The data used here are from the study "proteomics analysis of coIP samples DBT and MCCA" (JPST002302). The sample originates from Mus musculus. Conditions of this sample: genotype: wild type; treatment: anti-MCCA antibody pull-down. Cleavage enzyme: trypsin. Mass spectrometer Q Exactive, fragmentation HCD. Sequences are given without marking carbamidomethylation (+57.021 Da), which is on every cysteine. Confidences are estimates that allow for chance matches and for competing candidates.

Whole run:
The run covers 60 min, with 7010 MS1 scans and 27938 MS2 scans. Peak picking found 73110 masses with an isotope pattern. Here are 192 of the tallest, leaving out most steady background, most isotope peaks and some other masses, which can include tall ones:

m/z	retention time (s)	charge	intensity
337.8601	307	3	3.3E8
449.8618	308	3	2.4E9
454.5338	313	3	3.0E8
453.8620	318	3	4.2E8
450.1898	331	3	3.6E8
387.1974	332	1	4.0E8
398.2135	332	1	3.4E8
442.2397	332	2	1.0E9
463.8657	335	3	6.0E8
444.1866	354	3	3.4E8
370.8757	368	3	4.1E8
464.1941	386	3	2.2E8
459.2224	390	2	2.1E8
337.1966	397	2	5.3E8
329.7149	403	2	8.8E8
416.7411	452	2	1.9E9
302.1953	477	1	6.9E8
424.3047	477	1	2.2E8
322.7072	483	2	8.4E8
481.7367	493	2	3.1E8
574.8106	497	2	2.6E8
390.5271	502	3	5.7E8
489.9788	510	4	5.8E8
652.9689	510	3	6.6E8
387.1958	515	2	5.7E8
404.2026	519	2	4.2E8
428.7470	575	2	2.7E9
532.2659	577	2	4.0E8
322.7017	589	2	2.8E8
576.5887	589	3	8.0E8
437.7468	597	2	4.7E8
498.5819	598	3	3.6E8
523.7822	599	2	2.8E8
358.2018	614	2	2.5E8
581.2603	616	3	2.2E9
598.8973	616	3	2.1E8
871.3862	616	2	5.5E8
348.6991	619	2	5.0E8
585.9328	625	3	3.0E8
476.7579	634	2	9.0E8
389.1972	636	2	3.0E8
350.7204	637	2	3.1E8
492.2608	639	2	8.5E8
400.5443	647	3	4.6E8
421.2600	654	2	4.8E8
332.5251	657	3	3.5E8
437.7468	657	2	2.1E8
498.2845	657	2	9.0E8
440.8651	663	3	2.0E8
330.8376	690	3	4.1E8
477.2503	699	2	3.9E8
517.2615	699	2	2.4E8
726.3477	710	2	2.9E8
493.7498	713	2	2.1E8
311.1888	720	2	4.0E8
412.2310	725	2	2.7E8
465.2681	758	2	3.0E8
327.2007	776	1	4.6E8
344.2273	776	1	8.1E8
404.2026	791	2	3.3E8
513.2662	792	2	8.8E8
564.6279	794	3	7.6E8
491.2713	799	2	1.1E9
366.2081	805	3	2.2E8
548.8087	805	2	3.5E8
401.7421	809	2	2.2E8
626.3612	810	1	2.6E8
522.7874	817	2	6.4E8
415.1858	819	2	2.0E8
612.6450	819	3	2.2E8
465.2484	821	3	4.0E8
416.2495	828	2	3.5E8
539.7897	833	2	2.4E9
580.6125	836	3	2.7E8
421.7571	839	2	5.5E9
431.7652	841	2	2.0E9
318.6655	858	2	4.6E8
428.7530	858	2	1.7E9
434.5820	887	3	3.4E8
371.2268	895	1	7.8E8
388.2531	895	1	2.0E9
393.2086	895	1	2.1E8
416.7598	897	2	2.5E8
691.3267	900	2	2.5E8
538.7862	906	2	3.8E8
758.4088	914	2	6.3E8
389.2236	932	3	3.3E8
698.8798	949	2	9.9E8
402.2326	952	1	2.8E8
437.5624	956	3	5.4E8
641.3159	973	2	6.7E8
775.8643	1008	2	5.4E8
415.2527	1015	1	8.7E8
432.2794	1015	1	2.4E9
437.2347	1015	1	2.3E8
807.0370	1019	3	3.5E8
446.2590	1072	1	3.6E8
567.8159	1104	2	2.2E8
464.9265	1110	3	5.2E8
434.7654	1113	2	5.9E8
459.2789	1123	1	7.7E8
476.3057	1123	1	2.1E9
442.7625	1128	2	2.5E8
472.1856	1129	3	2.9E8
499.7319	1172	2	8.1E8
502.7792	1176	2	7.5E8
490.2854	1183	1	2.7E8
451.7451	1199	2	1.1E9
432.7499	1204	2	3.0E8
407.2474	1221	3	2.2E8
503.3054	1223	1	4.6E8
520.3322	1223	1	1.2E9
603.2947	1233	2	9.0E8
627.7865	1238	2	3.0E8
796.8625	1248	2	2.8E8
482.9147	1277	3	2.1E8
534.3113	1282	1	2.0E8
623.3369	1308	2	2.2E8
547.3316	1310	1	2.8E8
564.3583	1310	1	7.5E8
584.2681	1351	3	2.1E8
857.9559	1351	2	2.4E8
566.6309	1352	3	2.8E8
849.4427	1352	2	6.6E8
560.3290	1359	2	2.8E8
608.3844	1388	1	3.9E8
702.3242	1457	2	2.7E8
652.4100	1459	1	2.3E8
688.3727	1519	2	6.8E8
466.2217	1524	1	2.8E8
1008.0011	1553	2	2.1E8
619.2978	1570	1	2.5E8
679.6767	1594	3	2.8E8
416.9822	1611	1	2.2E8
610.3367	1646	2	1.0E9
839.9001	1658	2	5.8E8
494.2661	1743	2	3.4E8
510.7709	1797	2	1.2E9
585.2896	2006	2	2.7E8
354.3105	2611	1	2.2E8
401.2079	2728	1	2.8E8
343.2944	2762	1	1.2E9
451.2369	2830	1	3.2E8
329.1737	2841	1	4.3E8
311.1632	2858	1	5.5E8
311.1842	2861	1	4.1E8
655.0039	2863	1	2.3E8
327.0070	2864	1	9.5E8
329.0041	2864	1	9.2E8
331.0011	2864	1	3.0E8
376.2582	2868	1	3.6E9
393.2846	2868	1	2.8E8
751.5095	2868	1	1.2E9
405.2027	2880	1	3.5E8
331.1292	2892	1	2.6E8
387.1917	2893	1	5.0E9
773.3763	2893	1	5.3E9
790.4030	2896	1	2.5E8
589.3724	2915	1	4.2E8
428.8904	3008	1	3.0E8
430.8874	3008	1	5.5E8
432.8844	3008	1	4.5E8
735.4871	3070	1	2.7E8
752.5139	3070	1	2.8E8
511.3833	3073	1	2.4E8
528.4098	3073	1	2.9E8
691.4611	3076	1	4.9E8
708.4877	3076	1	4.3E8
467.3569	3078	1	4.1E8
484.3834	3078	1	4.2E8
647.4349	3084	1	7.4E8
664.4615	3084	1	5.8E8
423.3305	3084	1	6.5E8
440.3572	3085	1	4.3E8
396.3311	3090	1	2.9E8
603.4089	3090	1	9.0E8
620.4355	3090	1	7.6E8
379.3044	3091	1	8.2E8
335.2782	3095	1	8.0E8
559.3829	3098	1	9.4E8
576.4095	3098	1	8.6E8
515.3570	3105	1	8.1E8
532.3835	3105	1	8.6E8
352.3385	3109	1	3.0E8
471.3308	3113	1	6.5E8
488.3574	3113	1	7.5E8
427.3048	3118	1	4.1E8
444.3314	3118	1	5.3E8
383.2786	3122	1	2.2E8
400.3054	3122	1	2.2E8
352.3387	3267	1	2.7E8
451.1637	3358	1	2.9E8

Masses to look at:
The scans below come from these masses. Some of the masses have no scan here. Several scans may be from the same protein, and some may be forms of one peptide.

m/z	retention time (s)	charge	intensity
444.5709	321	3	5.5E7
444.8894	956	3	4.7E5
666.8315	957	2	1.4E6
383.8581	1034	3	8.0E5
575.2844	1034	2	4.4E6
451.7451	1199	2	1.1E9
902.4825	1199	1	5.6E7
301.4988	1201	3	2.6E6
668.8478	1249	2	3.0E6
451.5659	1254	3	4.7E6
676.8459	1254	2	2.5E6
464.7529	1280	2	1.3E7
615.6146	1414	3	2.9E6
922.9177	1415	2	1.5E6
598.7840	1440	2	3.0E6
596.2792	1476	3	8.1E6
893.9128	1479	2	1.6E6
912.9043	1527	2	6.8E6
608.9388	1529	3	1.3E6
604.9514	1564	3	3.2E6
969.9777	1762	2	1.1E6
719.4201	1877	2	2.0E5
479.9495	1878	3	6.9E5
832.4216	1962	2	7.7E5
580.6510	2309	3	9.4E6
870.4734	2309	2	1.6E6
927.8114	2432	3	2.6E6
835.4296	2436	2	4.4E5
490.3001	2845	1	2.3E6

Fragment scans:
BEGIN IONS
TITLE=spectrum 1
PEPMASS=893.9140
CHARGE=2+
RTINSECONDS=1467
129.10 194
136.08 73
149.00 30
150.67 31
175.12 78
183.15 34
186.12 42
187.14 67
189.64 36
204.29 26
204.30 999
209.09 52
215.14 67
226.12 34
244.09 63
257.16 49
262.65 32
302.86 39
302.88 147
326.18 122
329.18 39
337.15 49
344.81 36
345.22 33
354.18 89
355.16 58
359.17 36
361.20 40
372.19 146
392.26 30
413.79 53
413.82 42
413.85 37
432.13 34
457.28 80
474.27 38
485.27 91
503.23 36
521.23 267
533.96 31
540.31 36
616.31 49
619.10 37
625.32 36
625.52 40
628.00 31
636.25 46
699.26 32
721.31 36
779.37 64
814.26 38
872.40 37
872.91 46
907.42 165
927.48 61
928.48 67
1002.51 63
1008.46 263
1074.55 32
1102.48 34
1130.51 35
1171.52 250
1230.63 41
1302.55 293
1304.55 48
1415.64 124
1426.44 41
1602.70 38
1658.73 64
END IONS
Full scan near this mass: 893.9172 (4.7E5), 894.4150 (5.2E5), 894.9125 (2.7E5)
Assignment: KGADIMYTGTLDCWR, probability 99%
Peak identities: immonium Y = 136.08, y1 = 175.12, b2 = 186.12, TL-CO internal = 187.14, TL internal = 215.14, GAD internal = 244.09, b3 = 257.16, b4-H2O = 354.18, b4-NH3 = 355.16, y2 = 361.20, b4 = 372.19, a5 = 457.28, b5 = 485.27, y3 = 521.23, b6 = 616.31, y4 = 636.25, b7 = 779.37, y7 = 907.42, y8 = 1008.46, y9 = 1171.52, y10 = 1302.55, y11 = 1415.64, y14 = 1658.73

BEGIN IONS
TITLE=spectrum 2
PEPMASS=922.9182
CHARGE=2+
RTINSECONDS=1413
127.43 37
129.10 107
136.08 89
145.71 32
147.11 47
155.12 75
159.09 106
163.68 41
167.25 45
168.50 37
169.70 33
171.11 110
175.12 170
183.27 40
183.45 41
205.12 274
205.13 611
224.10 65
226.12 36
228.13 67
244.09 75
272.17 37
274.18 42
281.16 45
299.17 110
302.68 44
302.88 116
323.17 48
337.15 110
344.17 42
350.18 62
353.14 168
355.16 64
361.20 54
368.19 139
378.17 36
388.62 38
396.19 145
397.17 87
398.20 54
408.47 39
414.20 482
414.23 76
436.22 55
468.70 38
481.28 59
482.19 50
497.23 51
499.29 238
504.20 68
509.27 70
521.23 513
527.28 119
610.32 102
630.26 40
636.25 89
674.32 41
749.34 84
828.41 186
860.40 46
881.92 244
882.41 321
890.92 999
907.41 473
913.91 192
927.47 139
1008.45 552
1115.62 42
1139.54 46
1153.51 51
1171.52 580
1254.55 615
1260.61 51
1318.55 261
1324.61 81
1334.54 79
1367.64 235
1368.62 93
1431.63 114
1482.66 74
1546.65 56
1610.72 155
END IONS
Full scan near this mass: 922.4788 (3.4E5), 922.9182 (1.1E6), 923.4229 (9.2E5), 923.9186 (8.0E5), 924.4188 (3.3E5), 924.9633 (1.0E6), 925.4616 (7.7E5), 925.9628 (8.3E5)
Compared with scan 1, this peptide measures about 58.01 Da heavier. Recurring here: that scan's y1, y2, y3, y4, y7, y8 and y9. Moved by the same mass: that scan's b6 to 674.32.
Assignment: [Acetyl]-KGADIM[Oxidation]YTGTLDCWR, probability 90%
Peak identities: immonium Y = 136.08, immonium W = 159.09, b1 = 171.11, y1 = 175.12, b2 = 228.13, GAD internal = 244.09, b3-H2O = 281.16, b3 = 299.17, y2-NH3 = 344.17, y2 = 361.20, b4-H2O = 396.19, b4-NH3 = 397.17, b4 = 414.20, a5 = 499.29, y3-NH3 = 504.20, b5-H2O = 509.27, y3 = 521.23, b5 = 527.28, b6-CH4SO = 610.32, y4 = 636.25, b6 = 674.32, y5 = 749.34, prec-CH4SO²⁺ = 890.92, y7 = 907.41, prec-H2O²⁺ = 913.91, y8 = 1008.45, y9-H2O = 1153.51, y9 = 1171.52, y10-CH4SO = 1254.55, b12-CH4SO = 1260.61, y10 = 1318.55, b12 = 1324.61, y11-CH4SO = 1367.64, y11 = 1431.63, y12-CH4SO = 1482.66, y12 = 1546.65, y14-CH4SO = 1610.72

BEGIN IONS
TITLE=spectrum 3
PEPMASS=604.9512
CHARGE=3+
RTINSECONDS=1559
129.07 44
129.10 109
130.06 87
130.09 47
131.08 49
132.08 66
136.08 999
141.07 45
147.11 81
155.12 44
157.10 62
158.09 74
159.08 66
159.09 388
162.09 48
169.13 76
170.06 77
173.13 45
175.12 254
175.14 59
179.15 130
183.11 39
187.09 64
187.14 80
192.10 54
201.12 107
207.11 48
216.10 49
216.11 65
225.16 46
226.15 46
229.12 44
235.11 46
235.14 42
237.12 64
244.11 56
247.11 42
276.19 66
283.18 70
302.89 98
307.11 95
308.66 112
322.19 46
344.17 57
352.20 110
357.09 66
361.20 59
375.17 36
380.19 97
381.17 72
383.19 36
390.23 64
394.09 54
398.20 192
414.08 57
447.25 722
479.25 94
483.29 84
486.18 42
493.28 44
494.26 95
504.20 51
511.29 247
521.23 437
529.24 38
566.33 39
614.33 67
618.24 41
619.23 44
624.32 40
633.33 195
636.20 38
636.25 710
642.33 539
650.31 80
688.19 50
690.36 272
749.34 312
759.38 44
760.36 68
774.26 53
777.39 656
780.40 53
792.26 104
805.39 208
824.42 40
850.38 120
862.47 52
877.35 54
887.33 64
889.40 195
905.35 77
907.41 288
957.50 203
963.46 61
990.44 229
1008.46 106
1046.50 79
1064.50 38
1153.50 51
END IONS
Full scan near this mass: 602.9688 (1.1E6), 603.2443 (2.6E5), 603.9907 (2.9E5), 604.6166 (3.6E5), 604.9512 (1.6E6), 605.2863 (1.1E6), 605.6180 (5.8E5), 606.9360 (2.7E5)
Relative to scan 1, the neutral mass is about 26.02 Da heavier. The peaks in common include that scan's y1, y2, y3, y4, y7 and y8. Shifted by that mass: scan 1's b3 to 283.18, b4 to 398.20, b5 to 511.29, b6 to 642.33, b7 to 805.39.
Assignment: [Delta:H(2)C(2)]-KGADIMYTGTLDCWR, probability 85%
Peak identities: GA internal = 129.07, TG-CO internal = 131.08, immonium Y = 136.08, TG-H2O internal = 141.07, b1 = 155.12, y1-NH3 = 158.09, TG internal = 159.08, immonium W = 159.09, y1 = 175.12, DI-CO internal = 201.12, DI internal = 229.12, b3 = 283.18, y2-NH3 = 344.17, y2 = 361.20, y5²⁺ = 375.17, b4-H2O = 380.19, b4-NH3 = 381.17, b4 = 398.20, a5 = 483.29, b5-H2O = 493.28, b5-NH3 = 494.26, y3-NH3 = 504.20, b5 = 511.29, y3 = 521.23, a6 = 614.33, y4-H2O = 618.24, y4-NH3 = 619.23, b6-H2O = 624.32, y4 = 636.25, b6 = 642.33, y5 = 749.34, b7 = 805.39, y6 = 850.38, y7 = 907.41, b9 = 963.46, y8-H2O = 990.44, y8 = 1008.46, b10-H2O = 1046.50, b10 = 1064.50, y9-H2O = 1153.50

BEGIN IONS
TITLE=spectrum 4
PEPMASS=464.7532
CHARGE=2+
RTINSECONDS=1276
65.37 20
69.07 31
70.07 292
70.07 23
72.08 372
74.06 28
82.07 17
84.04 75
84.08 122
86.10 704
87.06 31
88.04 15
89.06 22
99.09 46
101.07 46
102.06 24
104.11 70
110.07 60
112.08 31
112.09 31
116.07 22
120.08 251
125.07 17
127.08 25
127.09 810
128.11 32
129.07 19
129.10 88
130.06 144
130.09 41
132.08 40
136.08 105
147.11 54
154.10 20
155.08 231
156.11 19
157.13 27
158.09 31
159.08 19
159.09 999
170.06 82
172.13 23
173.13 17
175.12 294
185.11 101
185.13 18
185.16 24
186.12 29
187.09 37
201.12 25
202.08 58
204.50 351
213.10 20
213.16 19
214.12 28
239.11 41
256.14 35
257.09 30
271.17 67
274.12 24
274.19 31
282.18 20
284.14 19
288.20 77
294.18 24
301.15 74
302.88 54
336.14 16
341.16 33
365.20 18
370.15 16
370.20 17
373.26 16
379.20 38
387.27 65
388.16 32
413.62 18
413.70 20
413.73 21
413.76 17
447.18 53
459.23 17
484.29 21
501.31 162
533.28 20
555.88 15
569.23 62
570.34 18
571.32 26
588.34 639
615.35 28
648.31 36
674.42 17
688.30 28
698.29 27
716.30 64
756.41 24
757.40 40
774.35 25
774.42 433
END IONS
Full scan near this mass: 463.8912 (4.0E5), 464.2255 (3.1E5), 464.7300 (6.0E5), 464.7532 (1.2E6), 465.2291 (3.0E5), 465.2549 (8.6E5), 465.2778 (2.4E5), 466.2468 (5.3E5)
Assignment: [Delta:H(2)C(2)]-GAWSNVLR, probability 85%
Peak identities: immonium V = 72.08, b1 = 84.04, immonium L/I = 86.10, immonium N = 87.06, immonium R-NH3 = 112.09, a2 = 127.09, b2 = 155.08, y1-NH3 = 158.09, immonium W = 159.09, y1 = 175.12, VL-CO internal = 185.16, NV-CO internal = 186.12, SN internal = 202.08, VL internal = 213.16, NV internal = 214.12, y2-NH3 = 271.17, WS internal = 274.12, y2 = 288.20, SNV internal = 301.15, b3 = 341.16, WSN-H2O internal = 370.15, y6-NH3²⁺ = 379.20, y3 = 387.27, WSN internal = 388.16, y4-NH3 = 484.29, y4 = 501.31, y5-H2O = 570.34, y5-NH3 = 571.32, y5 = 588.34, y6-H2O = 756.41, y6-NH3 = 757.40, y6 = 774.42

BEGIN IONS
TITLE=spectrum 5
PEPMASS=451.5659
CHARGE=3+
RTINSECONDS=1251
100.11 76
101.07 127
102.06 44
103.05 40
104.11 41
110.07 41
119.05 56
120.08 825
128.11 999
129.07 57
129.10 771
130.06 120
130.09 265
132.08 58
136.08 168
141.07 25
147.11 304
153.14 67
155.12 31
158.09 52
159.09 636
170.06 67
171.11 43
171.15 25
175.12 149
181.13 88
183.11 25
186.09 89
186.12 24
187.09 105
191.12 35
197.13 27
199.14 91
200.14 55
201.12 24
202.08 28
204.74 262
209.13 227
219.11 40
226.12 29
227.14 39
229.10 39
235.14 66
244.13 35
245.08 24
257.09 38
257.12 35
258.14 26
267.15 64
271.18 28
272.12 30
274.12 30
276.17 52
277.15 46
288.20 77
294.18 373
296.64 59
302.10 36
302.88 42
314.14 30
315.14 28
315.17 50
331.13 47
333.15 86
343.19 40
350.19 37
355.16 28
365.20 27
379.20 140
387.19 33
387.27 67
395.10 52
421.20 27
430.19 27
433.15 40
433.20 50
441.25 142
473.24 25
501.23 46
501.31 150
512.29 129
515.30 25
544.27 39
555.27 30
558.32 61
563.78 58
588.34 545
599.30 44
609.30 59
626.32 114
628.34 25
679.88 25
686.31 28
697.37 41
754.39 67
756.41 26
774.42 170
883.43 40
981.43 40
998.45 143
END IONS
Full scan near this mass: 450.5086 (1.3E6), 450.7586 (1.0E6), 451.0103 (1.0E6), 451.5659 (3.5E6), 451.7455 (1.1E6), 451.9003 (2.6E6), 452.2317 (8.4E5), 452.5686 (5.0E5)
Assignment: [Acetyl]-IAKDEGANAFFK, probability 85%
Peak identities: immonium E = 102.06, immonium F = 120.08, a1 = 128.11, y1-H2O = 129.10, y1-NH3 = 130.09, y1 = 147.11, a2 = 199.14, b2-H2O = 209.13, b2 = 227.14, ANA internal = 257.12, y2-H2O = 276.17, y2-NH3 = 277.15, y2 = 294.18, DEG internal = 302.10, GANA internal = 314.14, AKD internal = 315.17, NAF internal = 333.15, b8²⁺ = 421.20, KDEG internal = 430.19, y3 = 441.25, y4 = 512.29, y10-NH3²⁺ = 555.27, y10²⁺ = 563.78, b5 = 599.30, y5-NH3 = 609.30, y5 = 626.32, y6 = 697.37, y7 = 754.39, y8 = 883.43, y9-NH3 = 981.43, y9 = 998.45

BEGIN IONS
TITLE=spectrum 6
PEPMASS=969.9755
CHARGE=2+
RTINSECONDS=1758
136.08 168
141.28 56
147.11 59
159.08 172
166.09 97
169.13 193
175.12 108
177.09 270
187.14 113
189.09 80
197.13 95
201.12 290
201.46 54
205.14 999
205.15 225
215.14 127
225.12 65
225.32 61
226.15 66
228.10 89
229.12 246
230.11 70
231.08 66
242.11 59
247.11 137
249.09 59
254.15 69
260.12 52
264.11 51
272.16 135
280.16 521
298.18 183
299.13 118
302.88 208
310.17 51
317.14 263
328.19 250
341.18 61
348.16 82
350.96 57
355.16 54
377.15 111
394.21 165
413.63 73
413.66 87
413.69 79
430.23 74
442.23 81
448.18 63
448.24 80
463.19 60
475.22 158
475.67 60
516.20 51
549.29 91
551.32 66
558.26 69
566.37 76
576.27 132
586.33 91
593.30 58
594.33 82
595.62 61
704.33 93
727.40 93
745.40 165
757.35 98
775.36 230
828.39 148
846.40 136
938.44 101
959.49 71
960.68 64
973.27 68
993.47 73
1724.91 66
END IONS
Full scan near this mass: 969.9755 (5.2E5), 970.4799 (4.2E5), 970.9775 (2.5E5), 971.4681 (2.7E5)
Assignment: DIVM[Oxidation]TQAAFSNPVTLGTSA, probability 99%
Peak identities: y2-H2O = 159.08, y2 = 177.09, a2 = 201.12, b2 = 229.12, TLG-H2O internal = 254.15, y3-H2O = 260.12, TLG internal = 272.16, PVT-H2O internal = 280.16, PVT internal = 298.18, SNP internal = 299.13, b3-H2O = 310.17, y4-H2O = 317.14, b3 = 328.19, VM[Oxidation]T internal = 348.16, M[Oxidation]TQ internal = 377.15, y5-H2O = 430.23, M[Oxidation]TQA internal = 448.18, y5 = 448.24, b4 = 475.22, y6 = 549.29, b5-H2O = 558.26, b5 = 576.27, b6 = 704.33, y8-H2O = 727.40, y8 = 745.40, b7-H2O = 757.35, b7 = 775.36, b8-H2O = 828.39, b8 = 846.40, b9 = 993.47

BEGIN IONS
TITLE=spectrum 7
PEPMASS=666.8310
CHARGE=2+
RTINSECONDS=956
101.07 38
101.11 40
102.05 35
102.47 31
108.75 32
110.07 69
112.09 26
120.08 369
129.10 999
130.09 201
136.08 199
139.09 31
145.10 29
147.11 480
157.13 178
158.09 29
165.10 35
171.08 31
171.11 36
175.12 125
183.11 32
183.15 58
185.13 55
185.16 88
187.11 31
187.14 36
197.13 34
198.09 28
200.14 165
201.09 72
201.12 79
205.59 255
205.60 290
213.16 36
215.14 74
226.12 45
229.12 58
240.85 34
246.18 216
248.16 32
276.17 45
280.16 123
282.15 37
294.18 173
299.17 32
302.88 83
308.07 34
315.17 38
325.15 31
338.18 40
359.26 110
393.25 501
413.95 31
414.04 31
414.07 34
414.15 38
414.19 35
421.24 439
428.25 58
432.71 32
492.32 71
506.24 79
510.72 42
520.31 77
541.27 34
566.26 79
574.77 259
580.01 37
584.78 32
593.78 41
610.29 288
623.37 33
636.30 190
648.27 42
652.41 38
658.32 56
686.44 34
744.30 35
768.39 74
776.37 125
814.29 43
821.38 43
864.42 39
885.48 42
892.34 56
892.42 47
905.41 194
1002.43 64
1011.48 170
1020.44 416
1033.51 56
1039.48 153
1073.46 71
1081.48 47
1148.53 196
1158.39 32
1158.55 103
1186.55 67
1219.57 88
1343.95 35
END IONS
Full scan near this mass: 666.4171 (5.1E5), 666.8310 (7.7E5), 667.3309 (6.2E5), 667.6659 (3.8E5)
Assignment: IAKDEGANAFFK with a sodium ion in place of a proton (+21.982 Da); the site is not settled, probability 90%
Peak identities: immonium K = 101.11, immonium F = 120.08, y1-H2O = 129.10, y1-NH3 = 130.09, y1 = 147.11, a2 = 157.13, b2 = 185.13, y2-H2O = 276.17, y2 = 294.18, AKD internal = 315.17, b4 = 428.25, y9²⁺ = 510.72, y10-NH3²⁺ = 566.26, y10²⁺ = 574.77, b11-H2O²⁺ = 584.78, b11²⁺ = 593.78, y11²⁺ = 610.29, b6 = 636.30, prec-NH3²⁺ = 658.32, b8 = 821.38, a9 = 864.42, b9 = 892.42, y8 = 905.41, y9-H2O = 1002.43, a10 = 1011.48, y9 = 1020.44, b10 = 1039.48, y10 = 1148.53, a11 = 1158.55, b11 = 1186.55, y11 = 1219.57

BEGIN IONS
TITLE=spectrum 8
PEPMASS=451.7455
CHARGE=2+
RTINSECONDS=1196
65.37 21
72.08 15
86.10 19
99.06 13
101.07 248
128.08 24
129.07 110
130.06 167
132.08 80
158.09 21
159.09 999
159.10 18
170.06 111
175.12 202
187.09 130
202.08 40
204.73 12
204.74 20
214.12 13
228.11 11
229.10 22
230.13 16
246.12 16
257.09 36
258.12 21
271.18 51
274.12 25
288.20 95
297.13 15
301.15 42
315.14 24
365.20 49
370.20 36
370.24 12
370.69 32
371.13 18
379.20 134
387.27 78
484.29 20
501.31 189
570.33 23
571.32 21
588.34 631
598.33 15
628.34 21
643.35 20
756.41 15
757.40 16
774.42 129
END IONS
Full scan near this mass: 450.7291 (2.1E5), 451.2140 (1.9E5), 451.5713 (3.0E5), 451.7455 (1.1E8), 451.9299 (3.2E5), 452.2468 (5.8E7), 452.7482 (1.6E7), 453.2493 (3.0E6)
Against scan 4, this peptide measures about 26.02 Da lighter. Shared peaks include scan 4's y1, y2, y3, y4, y5 and y6. Shifted by that mass: scan 4's b2 to 129.07, b3 to 315.14.
Assignment: GAWSNVLR, probability 99%
Peak identities: immonium V = 72.08, immonium L/I = 86.10, a2 = 101.07, b2 = 129.07, y1-NH3 = 158.09, immonium W = 159.09, y1 = 175.12, SN internal = 202.08, NV internal = 214.12, AW-CO internal = 230.13, WS-CO internal = 246.12, AW internal = 258.12, y2-NH3 = 271.18, WS internal = 274.12, y2 = 288.20, b3-H2O = 297.13, SNV internal = 301.15, b3 = 315.14, y3-NH3 = 370.24, y6-NH3²⁺ = 379.20, y3 = 387.27, y4-NH3 = 484.29, y4 = 501.31, y5-H2O = 570.33, y5-NH3 = 571.32, y5 = 588.34, y6-H2O = 756.41, y6-NH3 = 757.40, y6 = 774.42

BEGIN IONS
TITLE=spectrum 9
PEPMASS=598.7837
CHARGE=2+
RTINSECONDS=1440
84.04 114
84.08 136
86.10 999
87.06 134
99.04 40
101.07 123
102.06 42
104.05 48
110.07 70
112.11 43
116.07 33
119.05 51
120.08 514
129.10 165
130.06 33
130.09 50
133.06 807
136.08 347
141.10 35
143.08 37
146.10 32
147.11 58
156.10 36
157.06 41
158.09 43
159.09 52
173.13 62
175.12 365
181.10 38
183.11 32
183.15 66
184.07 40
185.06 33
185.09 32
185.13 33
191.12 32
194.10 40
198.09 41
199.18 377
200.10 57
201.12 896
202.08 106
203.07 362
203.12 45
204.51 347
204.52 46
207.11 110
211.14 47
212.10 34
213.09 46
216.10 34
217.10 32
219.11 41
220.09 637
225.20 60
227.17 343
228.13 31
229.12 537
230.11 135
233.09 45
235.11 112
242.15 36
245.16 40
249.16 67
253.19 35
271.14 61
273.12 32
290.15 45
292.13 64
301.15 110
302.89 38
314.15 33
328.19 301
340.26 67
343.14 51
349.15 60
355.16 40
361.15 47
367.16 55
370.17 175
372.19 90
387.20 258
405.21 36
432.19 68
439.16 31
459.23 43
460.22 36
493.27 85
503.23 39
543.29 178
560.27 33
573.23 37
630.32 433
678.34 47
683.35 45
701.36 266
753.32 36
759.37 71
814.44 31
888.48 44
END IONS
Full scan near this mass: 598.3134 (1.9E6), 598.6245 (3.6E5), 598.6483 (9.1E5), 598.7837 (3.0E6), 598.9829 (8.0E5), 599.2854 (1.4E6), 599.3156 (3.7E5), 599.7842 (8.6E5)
Assignment: DIVMTQAAFSN, probability 99%
Peak identities: immonium Q-NH3 = 84.04, immonium L/I = 86.10, immonium N = 87.06, immonium Q = 101.07, immonium M = 104.05, immonium F = 120.08, y1 = 133.06, AA internal = 143.08, AF-CO internal = 191.12, QA internal = 200.10, a2 = 201.12, y2-H2O = 202.08, y2-NH3 = 203.07, FS-CO internal = 207.11, TQ-H2O internal = 212.10, FS-H2O internal = 217.10, AF internal = 219.11, y2 = 220.09, b2 = 229.12, TQ internal = 230.11, MT internal = 233.09, FS internal = 235.11, QAA internal = 271.14, AAF internal = 290.15, TQA internal = 301.15, b3 = 328.19, MTQ-H2O internal = 343.14, y3-H2O = 349.15, MTQ internal = 361.15, y3 = 367.16, TQAA internal = 372.19, MTQA internal = 432.19, b4 = 459.23, VMTQ internal = 460.22, b5 = 560.27, b7 = 759.37

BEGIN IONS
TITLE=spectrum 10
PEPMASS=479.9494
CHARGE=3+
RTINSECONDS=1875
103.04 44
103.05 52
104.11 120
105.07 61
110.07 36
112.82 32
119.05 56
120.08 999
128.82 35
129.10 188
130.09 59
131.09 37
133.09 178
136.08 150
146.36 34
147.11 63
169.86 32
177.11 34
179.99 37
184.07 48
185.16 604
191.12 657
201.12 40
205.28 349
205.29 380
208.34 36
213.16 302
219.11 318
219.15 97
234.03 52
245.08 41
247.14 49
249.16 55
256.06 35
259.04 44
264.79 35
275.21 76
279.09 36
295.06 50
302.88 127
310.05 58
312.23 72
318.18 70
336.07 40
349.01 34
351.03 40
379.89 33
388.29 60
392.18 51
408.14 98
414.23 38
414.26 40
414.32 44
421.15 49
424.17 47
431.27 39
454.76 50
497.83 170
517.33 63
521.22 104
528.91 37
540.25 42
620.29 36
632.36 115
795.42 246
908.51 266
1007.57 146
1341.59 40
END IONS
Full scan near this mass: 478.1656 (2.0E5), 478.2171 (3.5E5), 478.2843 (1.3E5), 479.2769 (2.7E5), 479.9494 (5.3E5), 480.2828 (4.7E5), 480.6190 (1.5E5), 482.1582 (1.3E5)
Assignment: AFVLVLYDEIKK, probability 99%
Peak identities: immonium F = 120.08, y1-H2O = 129.10, y1-NH3 = 130.09, immonium Y = 136.08, y1 = 147.11, VL-CO internal = 185.16, a2 = 191.12, VL internal = 213.16, b2 = 219.11, FV-CO internal = 219.15, DE internal = 245.08, FV internal = 247.14, y2 = 275.21, YD internal = 279.09, VLV internal = 312.23, b3 = 318.18, y3 = 388.29, LYD internal = 392.18, YDE internal = 408.14, b4 = 431.27, y7²⁺ = 454.76, y4 = 517.33, LYDE internal = 521.22, y5 = 632.36, y6 = 795.42, y7 = 908.51, y8 = 1007.57

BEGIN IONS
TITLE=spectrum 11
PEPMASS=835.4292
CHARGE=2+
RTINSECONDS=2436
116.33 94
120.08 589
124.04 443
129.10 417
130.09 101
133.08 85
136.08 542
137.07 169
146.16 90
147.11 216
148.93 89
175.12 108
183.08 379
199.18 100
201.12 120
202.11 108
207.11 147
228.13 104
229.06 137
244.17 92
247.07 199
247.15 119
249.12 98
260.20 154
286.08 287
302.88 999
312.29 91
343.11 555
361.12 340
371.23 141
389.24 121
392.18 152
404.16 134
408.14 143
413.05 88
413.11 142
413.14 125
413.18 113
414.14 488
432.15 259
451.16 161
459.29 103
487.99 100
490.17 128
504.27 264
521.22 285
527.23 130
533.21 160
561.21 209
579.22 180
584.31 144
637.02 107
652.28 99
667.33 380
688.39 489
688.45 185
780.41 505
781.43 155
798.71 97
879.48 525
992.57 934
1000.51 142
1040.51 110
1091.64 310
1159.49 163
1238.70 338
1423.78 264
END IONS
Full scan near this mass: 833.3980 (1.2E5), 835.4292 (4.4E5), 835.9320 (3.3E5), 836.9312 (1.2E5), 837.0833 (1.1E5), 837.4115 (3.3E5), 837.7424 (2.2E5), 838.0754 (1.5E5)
Assignment: no confident match

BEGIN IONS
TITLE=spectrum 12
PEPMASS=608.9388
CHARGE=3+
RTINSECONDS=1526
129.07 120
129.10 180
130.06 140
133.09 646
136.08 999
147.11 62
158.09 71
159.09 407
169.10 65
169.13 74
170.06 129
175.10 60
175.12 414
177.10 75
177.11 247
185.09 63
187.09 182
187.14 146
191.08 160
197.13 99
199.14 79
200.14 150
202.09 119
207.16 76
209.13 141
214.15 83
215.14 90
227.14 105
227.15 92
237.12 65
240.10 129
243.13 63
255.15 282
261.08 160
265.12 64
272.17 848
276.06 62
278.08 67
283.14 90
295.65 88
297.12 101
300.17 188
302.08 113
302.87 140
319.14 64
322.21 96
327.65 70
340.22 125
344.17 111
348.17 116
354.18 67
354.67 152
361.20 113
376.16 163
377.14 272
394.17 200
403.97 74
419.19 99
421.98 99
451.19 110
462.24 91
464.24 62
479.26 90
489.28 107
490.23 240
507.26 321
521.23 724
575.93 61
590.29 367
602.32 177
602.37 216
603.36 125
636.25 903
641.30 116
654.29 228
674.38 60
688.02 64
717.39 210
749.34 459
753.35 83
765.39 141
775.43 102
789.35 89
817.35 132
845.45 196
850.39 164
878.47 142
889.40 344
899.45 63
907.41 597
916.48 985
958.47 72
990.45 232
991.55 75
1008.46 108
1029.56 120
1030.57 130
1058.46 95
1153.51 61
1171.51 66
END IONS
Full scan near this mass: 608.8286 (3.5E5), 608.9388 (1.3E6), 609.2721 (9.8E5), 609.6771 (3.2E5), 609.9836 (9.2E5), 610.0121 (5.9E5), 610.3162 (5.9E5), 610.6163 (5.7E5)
Relative to scan 2, the neutral mass is about 20.03 Da lighter. Recurring here: that scan's y1, y2, y3, y4, y5, y7, y8 and y9. Shifted by that mass: that scan's b4 to 394.17, b5 to 507.26, b6 to 654.29.
Assignment: KGADIM[Oxidation]YTGTLDCWR + a sodium ion in place of a proton (+21.982 Da) (site open), probability 90%
Peak identities: GA internal = 129.07, immonium Y = 136.08, y1-NH3 = 158.09, immonium W = 159.09, b2-NH3 = 169.10, y1 = 175.12, TL-CO internal = 187.14, TL-H2O internal = 197.13, TL internal = 215.14, YT-CO internal = 237.12, YT internal = 265.12, DC internal = 276.06, b6-NH3²⁺ = 319.14, b6²⁺ = 327.65, y2-NH3 = 344.17, y2 = 361.20, b4-H2O = 376.16, b4-NH3 = 377.14, b4 = 394.17, b8-NH3²⁺ = 451.19, a5 = 479.26, b5-NH3 = 490.23, b5 = 507.26, y3 = 521.23, b6-CH4SO = 590.29, y4 = 636.25, b6 = 654.29, y5 = 749.34, b7-CH4SO = 753.35, a7 = 789.35, b7 = 817.35, y6 = 850.39, y7-H2O = 889.40, y7 = 907.41, y8-H2O = 990.45, y8 = 1008.46, b10-H2O = 1058.46, y9-H2O = 1153.51, y9 = 1171.51

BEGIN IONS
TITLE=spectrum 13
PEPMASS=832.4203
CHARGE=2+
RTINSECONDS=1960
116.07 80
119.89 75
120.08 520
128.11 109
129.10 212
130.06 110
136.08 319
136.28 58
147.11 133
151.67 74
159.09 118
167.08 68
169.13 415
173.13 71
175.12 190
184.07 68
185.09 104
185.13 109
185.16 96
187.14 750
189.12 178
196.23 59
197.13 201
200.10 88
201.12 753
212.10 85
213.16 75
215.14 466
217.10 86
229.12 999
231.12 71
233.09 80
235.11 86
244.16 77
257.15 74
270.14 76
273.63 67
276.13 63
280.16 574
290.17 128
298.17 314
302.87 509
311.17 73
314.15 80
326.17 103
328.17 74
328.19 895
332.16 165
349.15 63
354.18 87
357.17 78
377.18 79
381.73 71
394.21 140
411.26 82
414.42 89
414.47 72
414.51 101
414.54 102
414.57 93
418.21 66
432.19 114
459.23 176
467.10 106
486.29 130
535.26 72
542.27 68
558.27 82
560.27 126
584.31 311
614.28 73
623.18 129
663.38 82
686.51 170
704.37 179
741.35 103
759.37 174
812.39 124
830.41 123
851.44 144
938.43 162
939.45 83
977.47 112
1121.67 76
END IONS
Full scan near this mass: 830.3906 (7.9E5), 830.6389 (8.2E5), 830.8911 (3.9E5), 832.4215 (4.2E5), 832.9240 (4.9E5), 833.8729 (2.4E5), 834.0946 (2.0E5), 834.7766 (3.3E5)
Against scan 9, this peptide measures about 467.27 Da heavier. Recurring here: that scan's b2, b3, b4, b5 and b7.
Assignment: DIVMTQAAFSNPVTLG, probability 99%
Peak identities: immonium F = 120.08, y2 = 189.12, a2 = 201.12, b2 = 229.12, PVT-H2O internal = 280.16, y3 = 290.17, PVT internal = 298.17, NPV internal = 311.17, VMT-H2O internal = 314.15, b3 = 328.19, VMT internal = 332.16, FSN internal = 349.15, AAFS internal = 377.18, PVTL internal = 411.26, QAAF internal = 418.21, MTQA internal = 432.19, b4 = 459.23, y5 = 486.29, b5-H2O = 542.27, b5 = 560.27, b7-H2O = 741.35, b7 = 759.37, b8-H2O = 812.39, b8 = 830.41, b9 = 977.47

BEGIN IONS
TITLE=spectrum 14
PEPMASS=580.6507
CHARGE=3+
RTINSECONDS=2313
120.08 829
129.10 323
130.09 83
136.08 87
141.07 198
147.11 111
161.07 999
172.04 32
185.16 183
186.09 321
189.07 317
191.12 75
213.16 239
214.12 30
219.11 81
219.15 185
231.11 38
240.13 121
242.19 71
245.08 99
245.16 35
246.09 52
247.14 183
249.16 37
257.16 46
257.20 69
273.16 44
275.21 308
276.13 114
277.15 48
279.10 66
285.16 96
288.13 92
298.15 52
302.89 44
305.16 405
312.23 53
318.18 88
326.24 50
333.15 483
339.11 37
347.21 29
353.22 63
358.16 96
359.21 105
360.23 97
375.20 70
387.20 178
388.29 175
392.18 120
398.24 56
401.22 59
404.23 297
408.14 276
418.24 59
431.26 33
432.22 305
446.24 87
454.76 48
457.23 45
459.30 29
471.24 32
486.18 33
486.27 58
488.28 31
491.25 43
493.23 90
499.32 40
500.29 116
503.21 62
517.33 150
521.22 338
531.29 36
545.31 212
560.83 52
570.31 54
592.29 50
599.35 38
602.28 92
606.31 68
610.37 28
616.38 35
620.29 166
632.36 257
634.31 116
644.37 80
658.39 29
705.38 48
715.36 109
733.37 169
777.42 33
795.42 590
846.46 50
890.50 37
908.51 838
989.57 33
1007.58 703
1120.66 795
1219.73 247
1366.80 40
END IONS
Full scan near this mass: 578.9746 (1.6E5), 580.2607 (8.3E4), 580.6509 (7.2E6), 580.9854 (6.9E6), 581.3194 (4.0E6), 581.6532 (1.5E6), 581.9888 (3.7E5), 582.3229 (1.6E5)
Against scan 10, this peptide measures about 302.10 Da heavier. The peaks in common include scan 10's y2, y3, y4, y5, y6, y7, y7²⁺ and y8. Moved by the same mass: that scan's b3 to 620.29 (b7 here), b4 to 733.37 (b8 here).
Assignment: GMGGAFVLVLYDEIKK, probability 99%
Peak identities: immonium F = 120.08, y1-H2O = 129.10, y1-NH3 = 130.09, immonium Y = 136.08, y1 = 147.11, a2 = 161.07, VL-CO internal = 185.16, GGA internal = 186.09, b2 = 189.07, AF-CO internal = 191.12, VL internal = 213.16, AF internal = 219.11, FV-CO internal = 219.15, IK internal = 242.19, DE internal = 245.08, b3 = 246.09, FV internal = 247.14, LY-CO internal = 249.16, y2-H2O = 257.20, y2 = 275.21, GAF internal = 276.13, LY internal = 277.15, YD internal = 279.10, VLV internal = 312.23, AFV internal = 318.18, LVL internal = 326.24, GGAF internal = 333.15, DEI internal = 358.16, FVL internal = 360.23, GAFV internal = 375.20, y3 = 388.29, LYD internal = 392.18, YDE internal = 408.14, AFVL internal = 431.26, y7-NH3²⁺ = 446.24, y7²⁺ = 454.76, FVLV internal = 459.30, VLYD internal = 491.25, y4-H2O = 499.32, b6-H2O = 503.21, y4 = 517.33, LYDE internal = 521.22, y9²⁺ = 560.83, a7 = 592.29, b7-H2O = 602.28, y10²⁺ = 610.37, b7 = 620.29, y5 = 632.36, a8 = 705.38, b8-H2O = 715.36, b8 = 733.37, y6-H2O = 777.42, y6 = 795.42, y7-H2O = 890.50, y7 = 908.51, y8-H2O = 989.57, y8 = 1007.58, y9 = 1120.66, y10 = 1219.73, y11 = 1366.80

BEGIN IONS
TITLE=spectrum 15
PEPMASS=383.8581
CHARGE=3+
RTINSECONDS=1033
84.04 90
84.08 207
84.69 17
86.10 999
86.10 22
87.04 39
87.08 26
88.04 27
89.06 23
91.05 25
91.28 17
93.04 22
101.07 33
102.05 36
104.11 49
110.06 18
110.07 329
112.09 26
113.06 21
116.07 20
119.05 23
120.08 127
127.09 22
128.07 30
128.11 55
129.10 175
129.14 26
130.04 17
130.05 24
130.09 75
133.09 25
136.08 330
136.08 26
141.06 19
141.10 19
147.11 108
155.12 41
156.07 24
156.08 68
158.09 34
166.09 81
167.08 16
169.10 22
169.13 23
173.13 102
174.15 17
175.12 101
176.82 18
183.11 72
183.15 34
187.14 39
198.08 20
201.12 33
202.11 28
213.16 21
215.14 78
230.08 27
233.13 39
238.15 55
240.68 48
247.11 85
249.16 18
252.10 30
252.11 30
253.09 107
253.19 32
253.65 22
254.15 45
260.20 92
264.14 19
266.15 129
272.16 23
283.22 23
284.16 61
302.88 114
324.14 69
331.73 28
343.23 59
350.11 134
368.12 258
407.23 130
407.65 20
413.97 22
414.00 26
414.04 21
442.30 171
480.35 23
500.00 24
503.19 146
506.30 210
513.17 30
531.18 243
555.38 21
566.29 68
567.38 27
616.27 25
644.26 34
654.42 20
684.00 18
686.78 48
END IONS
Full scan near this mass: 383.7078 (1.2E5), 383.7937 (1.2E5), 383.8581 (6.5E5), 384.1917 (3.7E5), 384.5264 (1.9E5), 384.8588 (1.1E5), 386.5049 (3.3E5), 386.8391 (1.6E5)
Assignment: HDDYLVM[Oxidation]LK, probability 99%
Peak identities: immonium K-NH3 = 84.08, immonium L/I = 86.10, immonium D = 88.04, immonium H = 110.07, y1-H2O = 129.10, y1-NH3 = 130.09, immonium Y = 136.08, y1 = 147.11, LV internal = 213.16, VM[Oxidation] internal = 247.11, b2 = 253.09, y4²⁺ = 253.65, y2 = 260.20, y3-CH4SO = 343.23, b3-H2O = 350.11, b3 = 368.12, y3 = 407.23, y4-CH4SO = 442.30, a4 = 503.19, y4 = 506.30, b4-H2O = 513.17, b4 = 531.18, y5-CH4SO = 555.38, a5 = 616.27, b5 = 644.26

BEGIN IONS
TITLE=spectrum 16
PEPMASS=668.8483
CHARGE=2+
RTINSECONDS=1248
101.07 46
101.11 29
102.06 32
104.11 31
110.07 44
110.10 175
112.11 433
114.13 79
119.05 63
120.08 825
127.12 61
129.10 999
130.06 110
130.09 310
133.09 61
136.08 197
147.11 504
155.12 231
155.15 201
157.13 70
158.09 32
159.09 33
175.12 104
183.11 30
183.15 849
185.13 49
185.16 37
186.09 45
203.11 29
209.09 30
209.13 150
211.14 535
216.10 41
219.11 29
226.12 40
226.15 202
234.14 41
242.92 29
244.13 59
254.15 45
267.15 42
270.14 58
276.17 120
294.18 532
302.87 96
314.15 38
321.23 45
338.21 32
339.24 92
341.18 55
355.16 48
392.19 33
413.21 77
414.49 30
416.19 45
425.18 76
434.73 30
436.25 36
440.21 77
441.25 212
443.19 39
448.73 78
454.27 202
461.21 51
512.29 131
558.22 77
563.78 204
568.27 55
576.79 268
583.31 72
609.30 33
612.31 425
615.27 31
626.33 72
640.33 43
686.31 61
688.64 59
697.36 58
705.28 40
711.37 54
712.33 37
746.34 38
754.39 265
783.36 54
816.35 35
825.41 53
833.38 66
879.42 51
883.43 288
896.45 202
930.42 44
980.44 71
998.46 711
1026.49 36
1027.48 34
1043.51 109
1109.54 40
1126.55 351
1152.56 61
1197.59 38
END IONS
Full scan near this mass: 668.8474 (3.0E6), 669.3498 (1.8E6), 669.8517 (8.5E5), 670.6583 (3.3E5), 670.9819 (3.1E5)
Assignment: [Delta:H(2)C(2)]-IAKDEGANAFFK, probability 30%
Peak identities: immonium K = 101.11, immonium E = 102.06, a1 = 112.11, immonium F = 120.08, y1-H2O = 129.10, y1-NH3 = 130.09, y1 = 147.11, AN-CO internal = 158.09, a2 = 183.15, AN internal = 186.09, b2 = 211.14, AF internal = 219.11, KD internal = 244.13, y2-H2O = 276.17, y2 = 294.18, GANA internal = 314.15, b3-H2O = 321.23, b3 = 339.24, b8²⁺ = 413.21, b4-H2O = 436.25, b9-NH3²⁺ = 440.21, y3 = 441.25, b9²⁺ = 448.73, b4 = 454.27, y4 = 512.29, y10²⁺ = 563.78, b5 = 583.31, y5-NH3 = 609.30, y5 = 626.33, b6 = 640.33, y6 = 697.36, b7 = 711.37, y7 = 754.39, b8 = 825.41, b9-NH3 = 879.42, y8 = 883.43, b9 = 896.45, y9-H2O = 980.44, y9 = 998.46, b10-NH3 = 1026.49, b10 = 1043.51, y10 = 1126.55, y11 = 1197.59

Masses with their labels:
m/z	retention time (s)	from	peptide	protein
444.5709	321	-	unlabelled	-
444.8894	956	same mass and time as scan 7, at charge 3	IAKDEGANAFFK and a sodium ion in place of a proton (+21.982 Da), position not fixed by the fragments	Slc25a4
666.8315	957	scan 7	IAKDEGANAFFK with a sodium ion in place of a proton (+21.982 Da) (unlocalised)	Slc25a4
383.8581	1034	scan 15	HDDYLVM[Oxidation]LK	RTRAF
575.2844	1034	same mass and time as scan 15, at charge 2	HDDYLVM[Oxidation]LK	RTRAF
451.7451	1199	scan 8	GAWSNVLR	Slc25a4 (or a close relative)
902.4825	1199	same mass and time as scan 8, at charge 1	GAWSNVLR	Slc25a4 (or a close relative)
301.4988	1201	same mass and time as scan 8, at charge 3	GAWSNVLR	Slc25a4 (or a close relative)
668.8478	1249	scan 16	[Delta:H(2)C(2)]-IAKDEGANAFFK (only a guess)	Slc25a4, if the peptide is right
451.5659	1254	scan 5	[Acetyl]-IAKDEGANAFFK	Slc25a4
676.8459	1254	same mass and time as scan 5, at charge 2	[Acetyl]-IAKDEGANAFFK	Slc25a4
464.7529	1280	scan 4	[Delta:H(2)C(2)]-GAWSNVLR	Slc25a4 (or a close relative)
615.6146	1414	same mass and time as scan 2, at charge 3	[Acetyl]-KGADIM[Oxidation]YTGTLDCWR	Slc25a4
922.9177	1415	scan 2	[Acetyl]-KGADIM[Oxidation]YTGTLDCWR	Slc25a4
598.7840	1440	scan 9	DIVMTQAAFSN	Ig kappa chain V-II region 2S1.3 (P01629)
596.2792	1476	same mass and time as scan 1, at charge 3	KGADIMYTGTLDCWR	Slc25a4
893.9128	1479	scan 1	KGADIMYTGTLDCWR	Slc25a4
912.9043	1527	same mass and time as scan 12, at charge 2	KGADIM[Oxidation]YTGTLDCWR + a sodium ion in place of a proton (+21.982 Da) (site open)	Slc25a4
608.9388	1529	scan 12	KGADIM[Oxidation]YTGTLDCWR with a sodium ion in place of a proton (+21.982 Da) (unlocalised)	Slc25a4
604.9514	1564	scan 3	[Delta:H(2)C(2)]-KGADIMYTGTLDCWR	Slc25a4
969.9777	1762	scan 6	DIVM[Oxidation]TQAAFSNPVTLGTSA	Ig kappa chain V-II region 2S1.3 (P01629)
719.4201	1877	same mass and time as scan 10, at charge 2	AFVLVLYDEIKK	Slc25a4 (or a close relative)
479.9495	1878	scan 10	AFVLVLYDEIKK	Slc25a4 (or a close relative)
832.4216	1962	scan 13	DIVMTQAAFSNPVTLG	Ig kappa chain V-II region 2S1.3 (P01629)
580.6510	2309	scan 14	GMGGAFVLVLYDEIKK	Slc25a4 (or a close relative)
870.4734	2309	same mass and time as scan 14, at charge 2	GMGGAFVLVLYDEIKK	Slc25a4 (or a close relative)
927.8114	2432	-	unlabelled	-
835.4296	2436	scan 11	unlabelled	-
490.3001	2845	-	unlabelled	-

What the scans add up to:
- Scans 1, 2, 3, 4, 5, 7, 8, 10, 12 and 14: 5 peptides of ADP/ATP translocase 1 (Slc25a4, P48962). These scans cover residues 245-259 and 261-296 of its 298 residues. 3 of the peptides could also come from a close relative. Scan 16 may belong here too.
- Scans 6, 9 and 13: 3 peptides of Ig kappa chain V-II region 2S1.3 (P01629). These scans cover residues 1-19 of its 112 residues.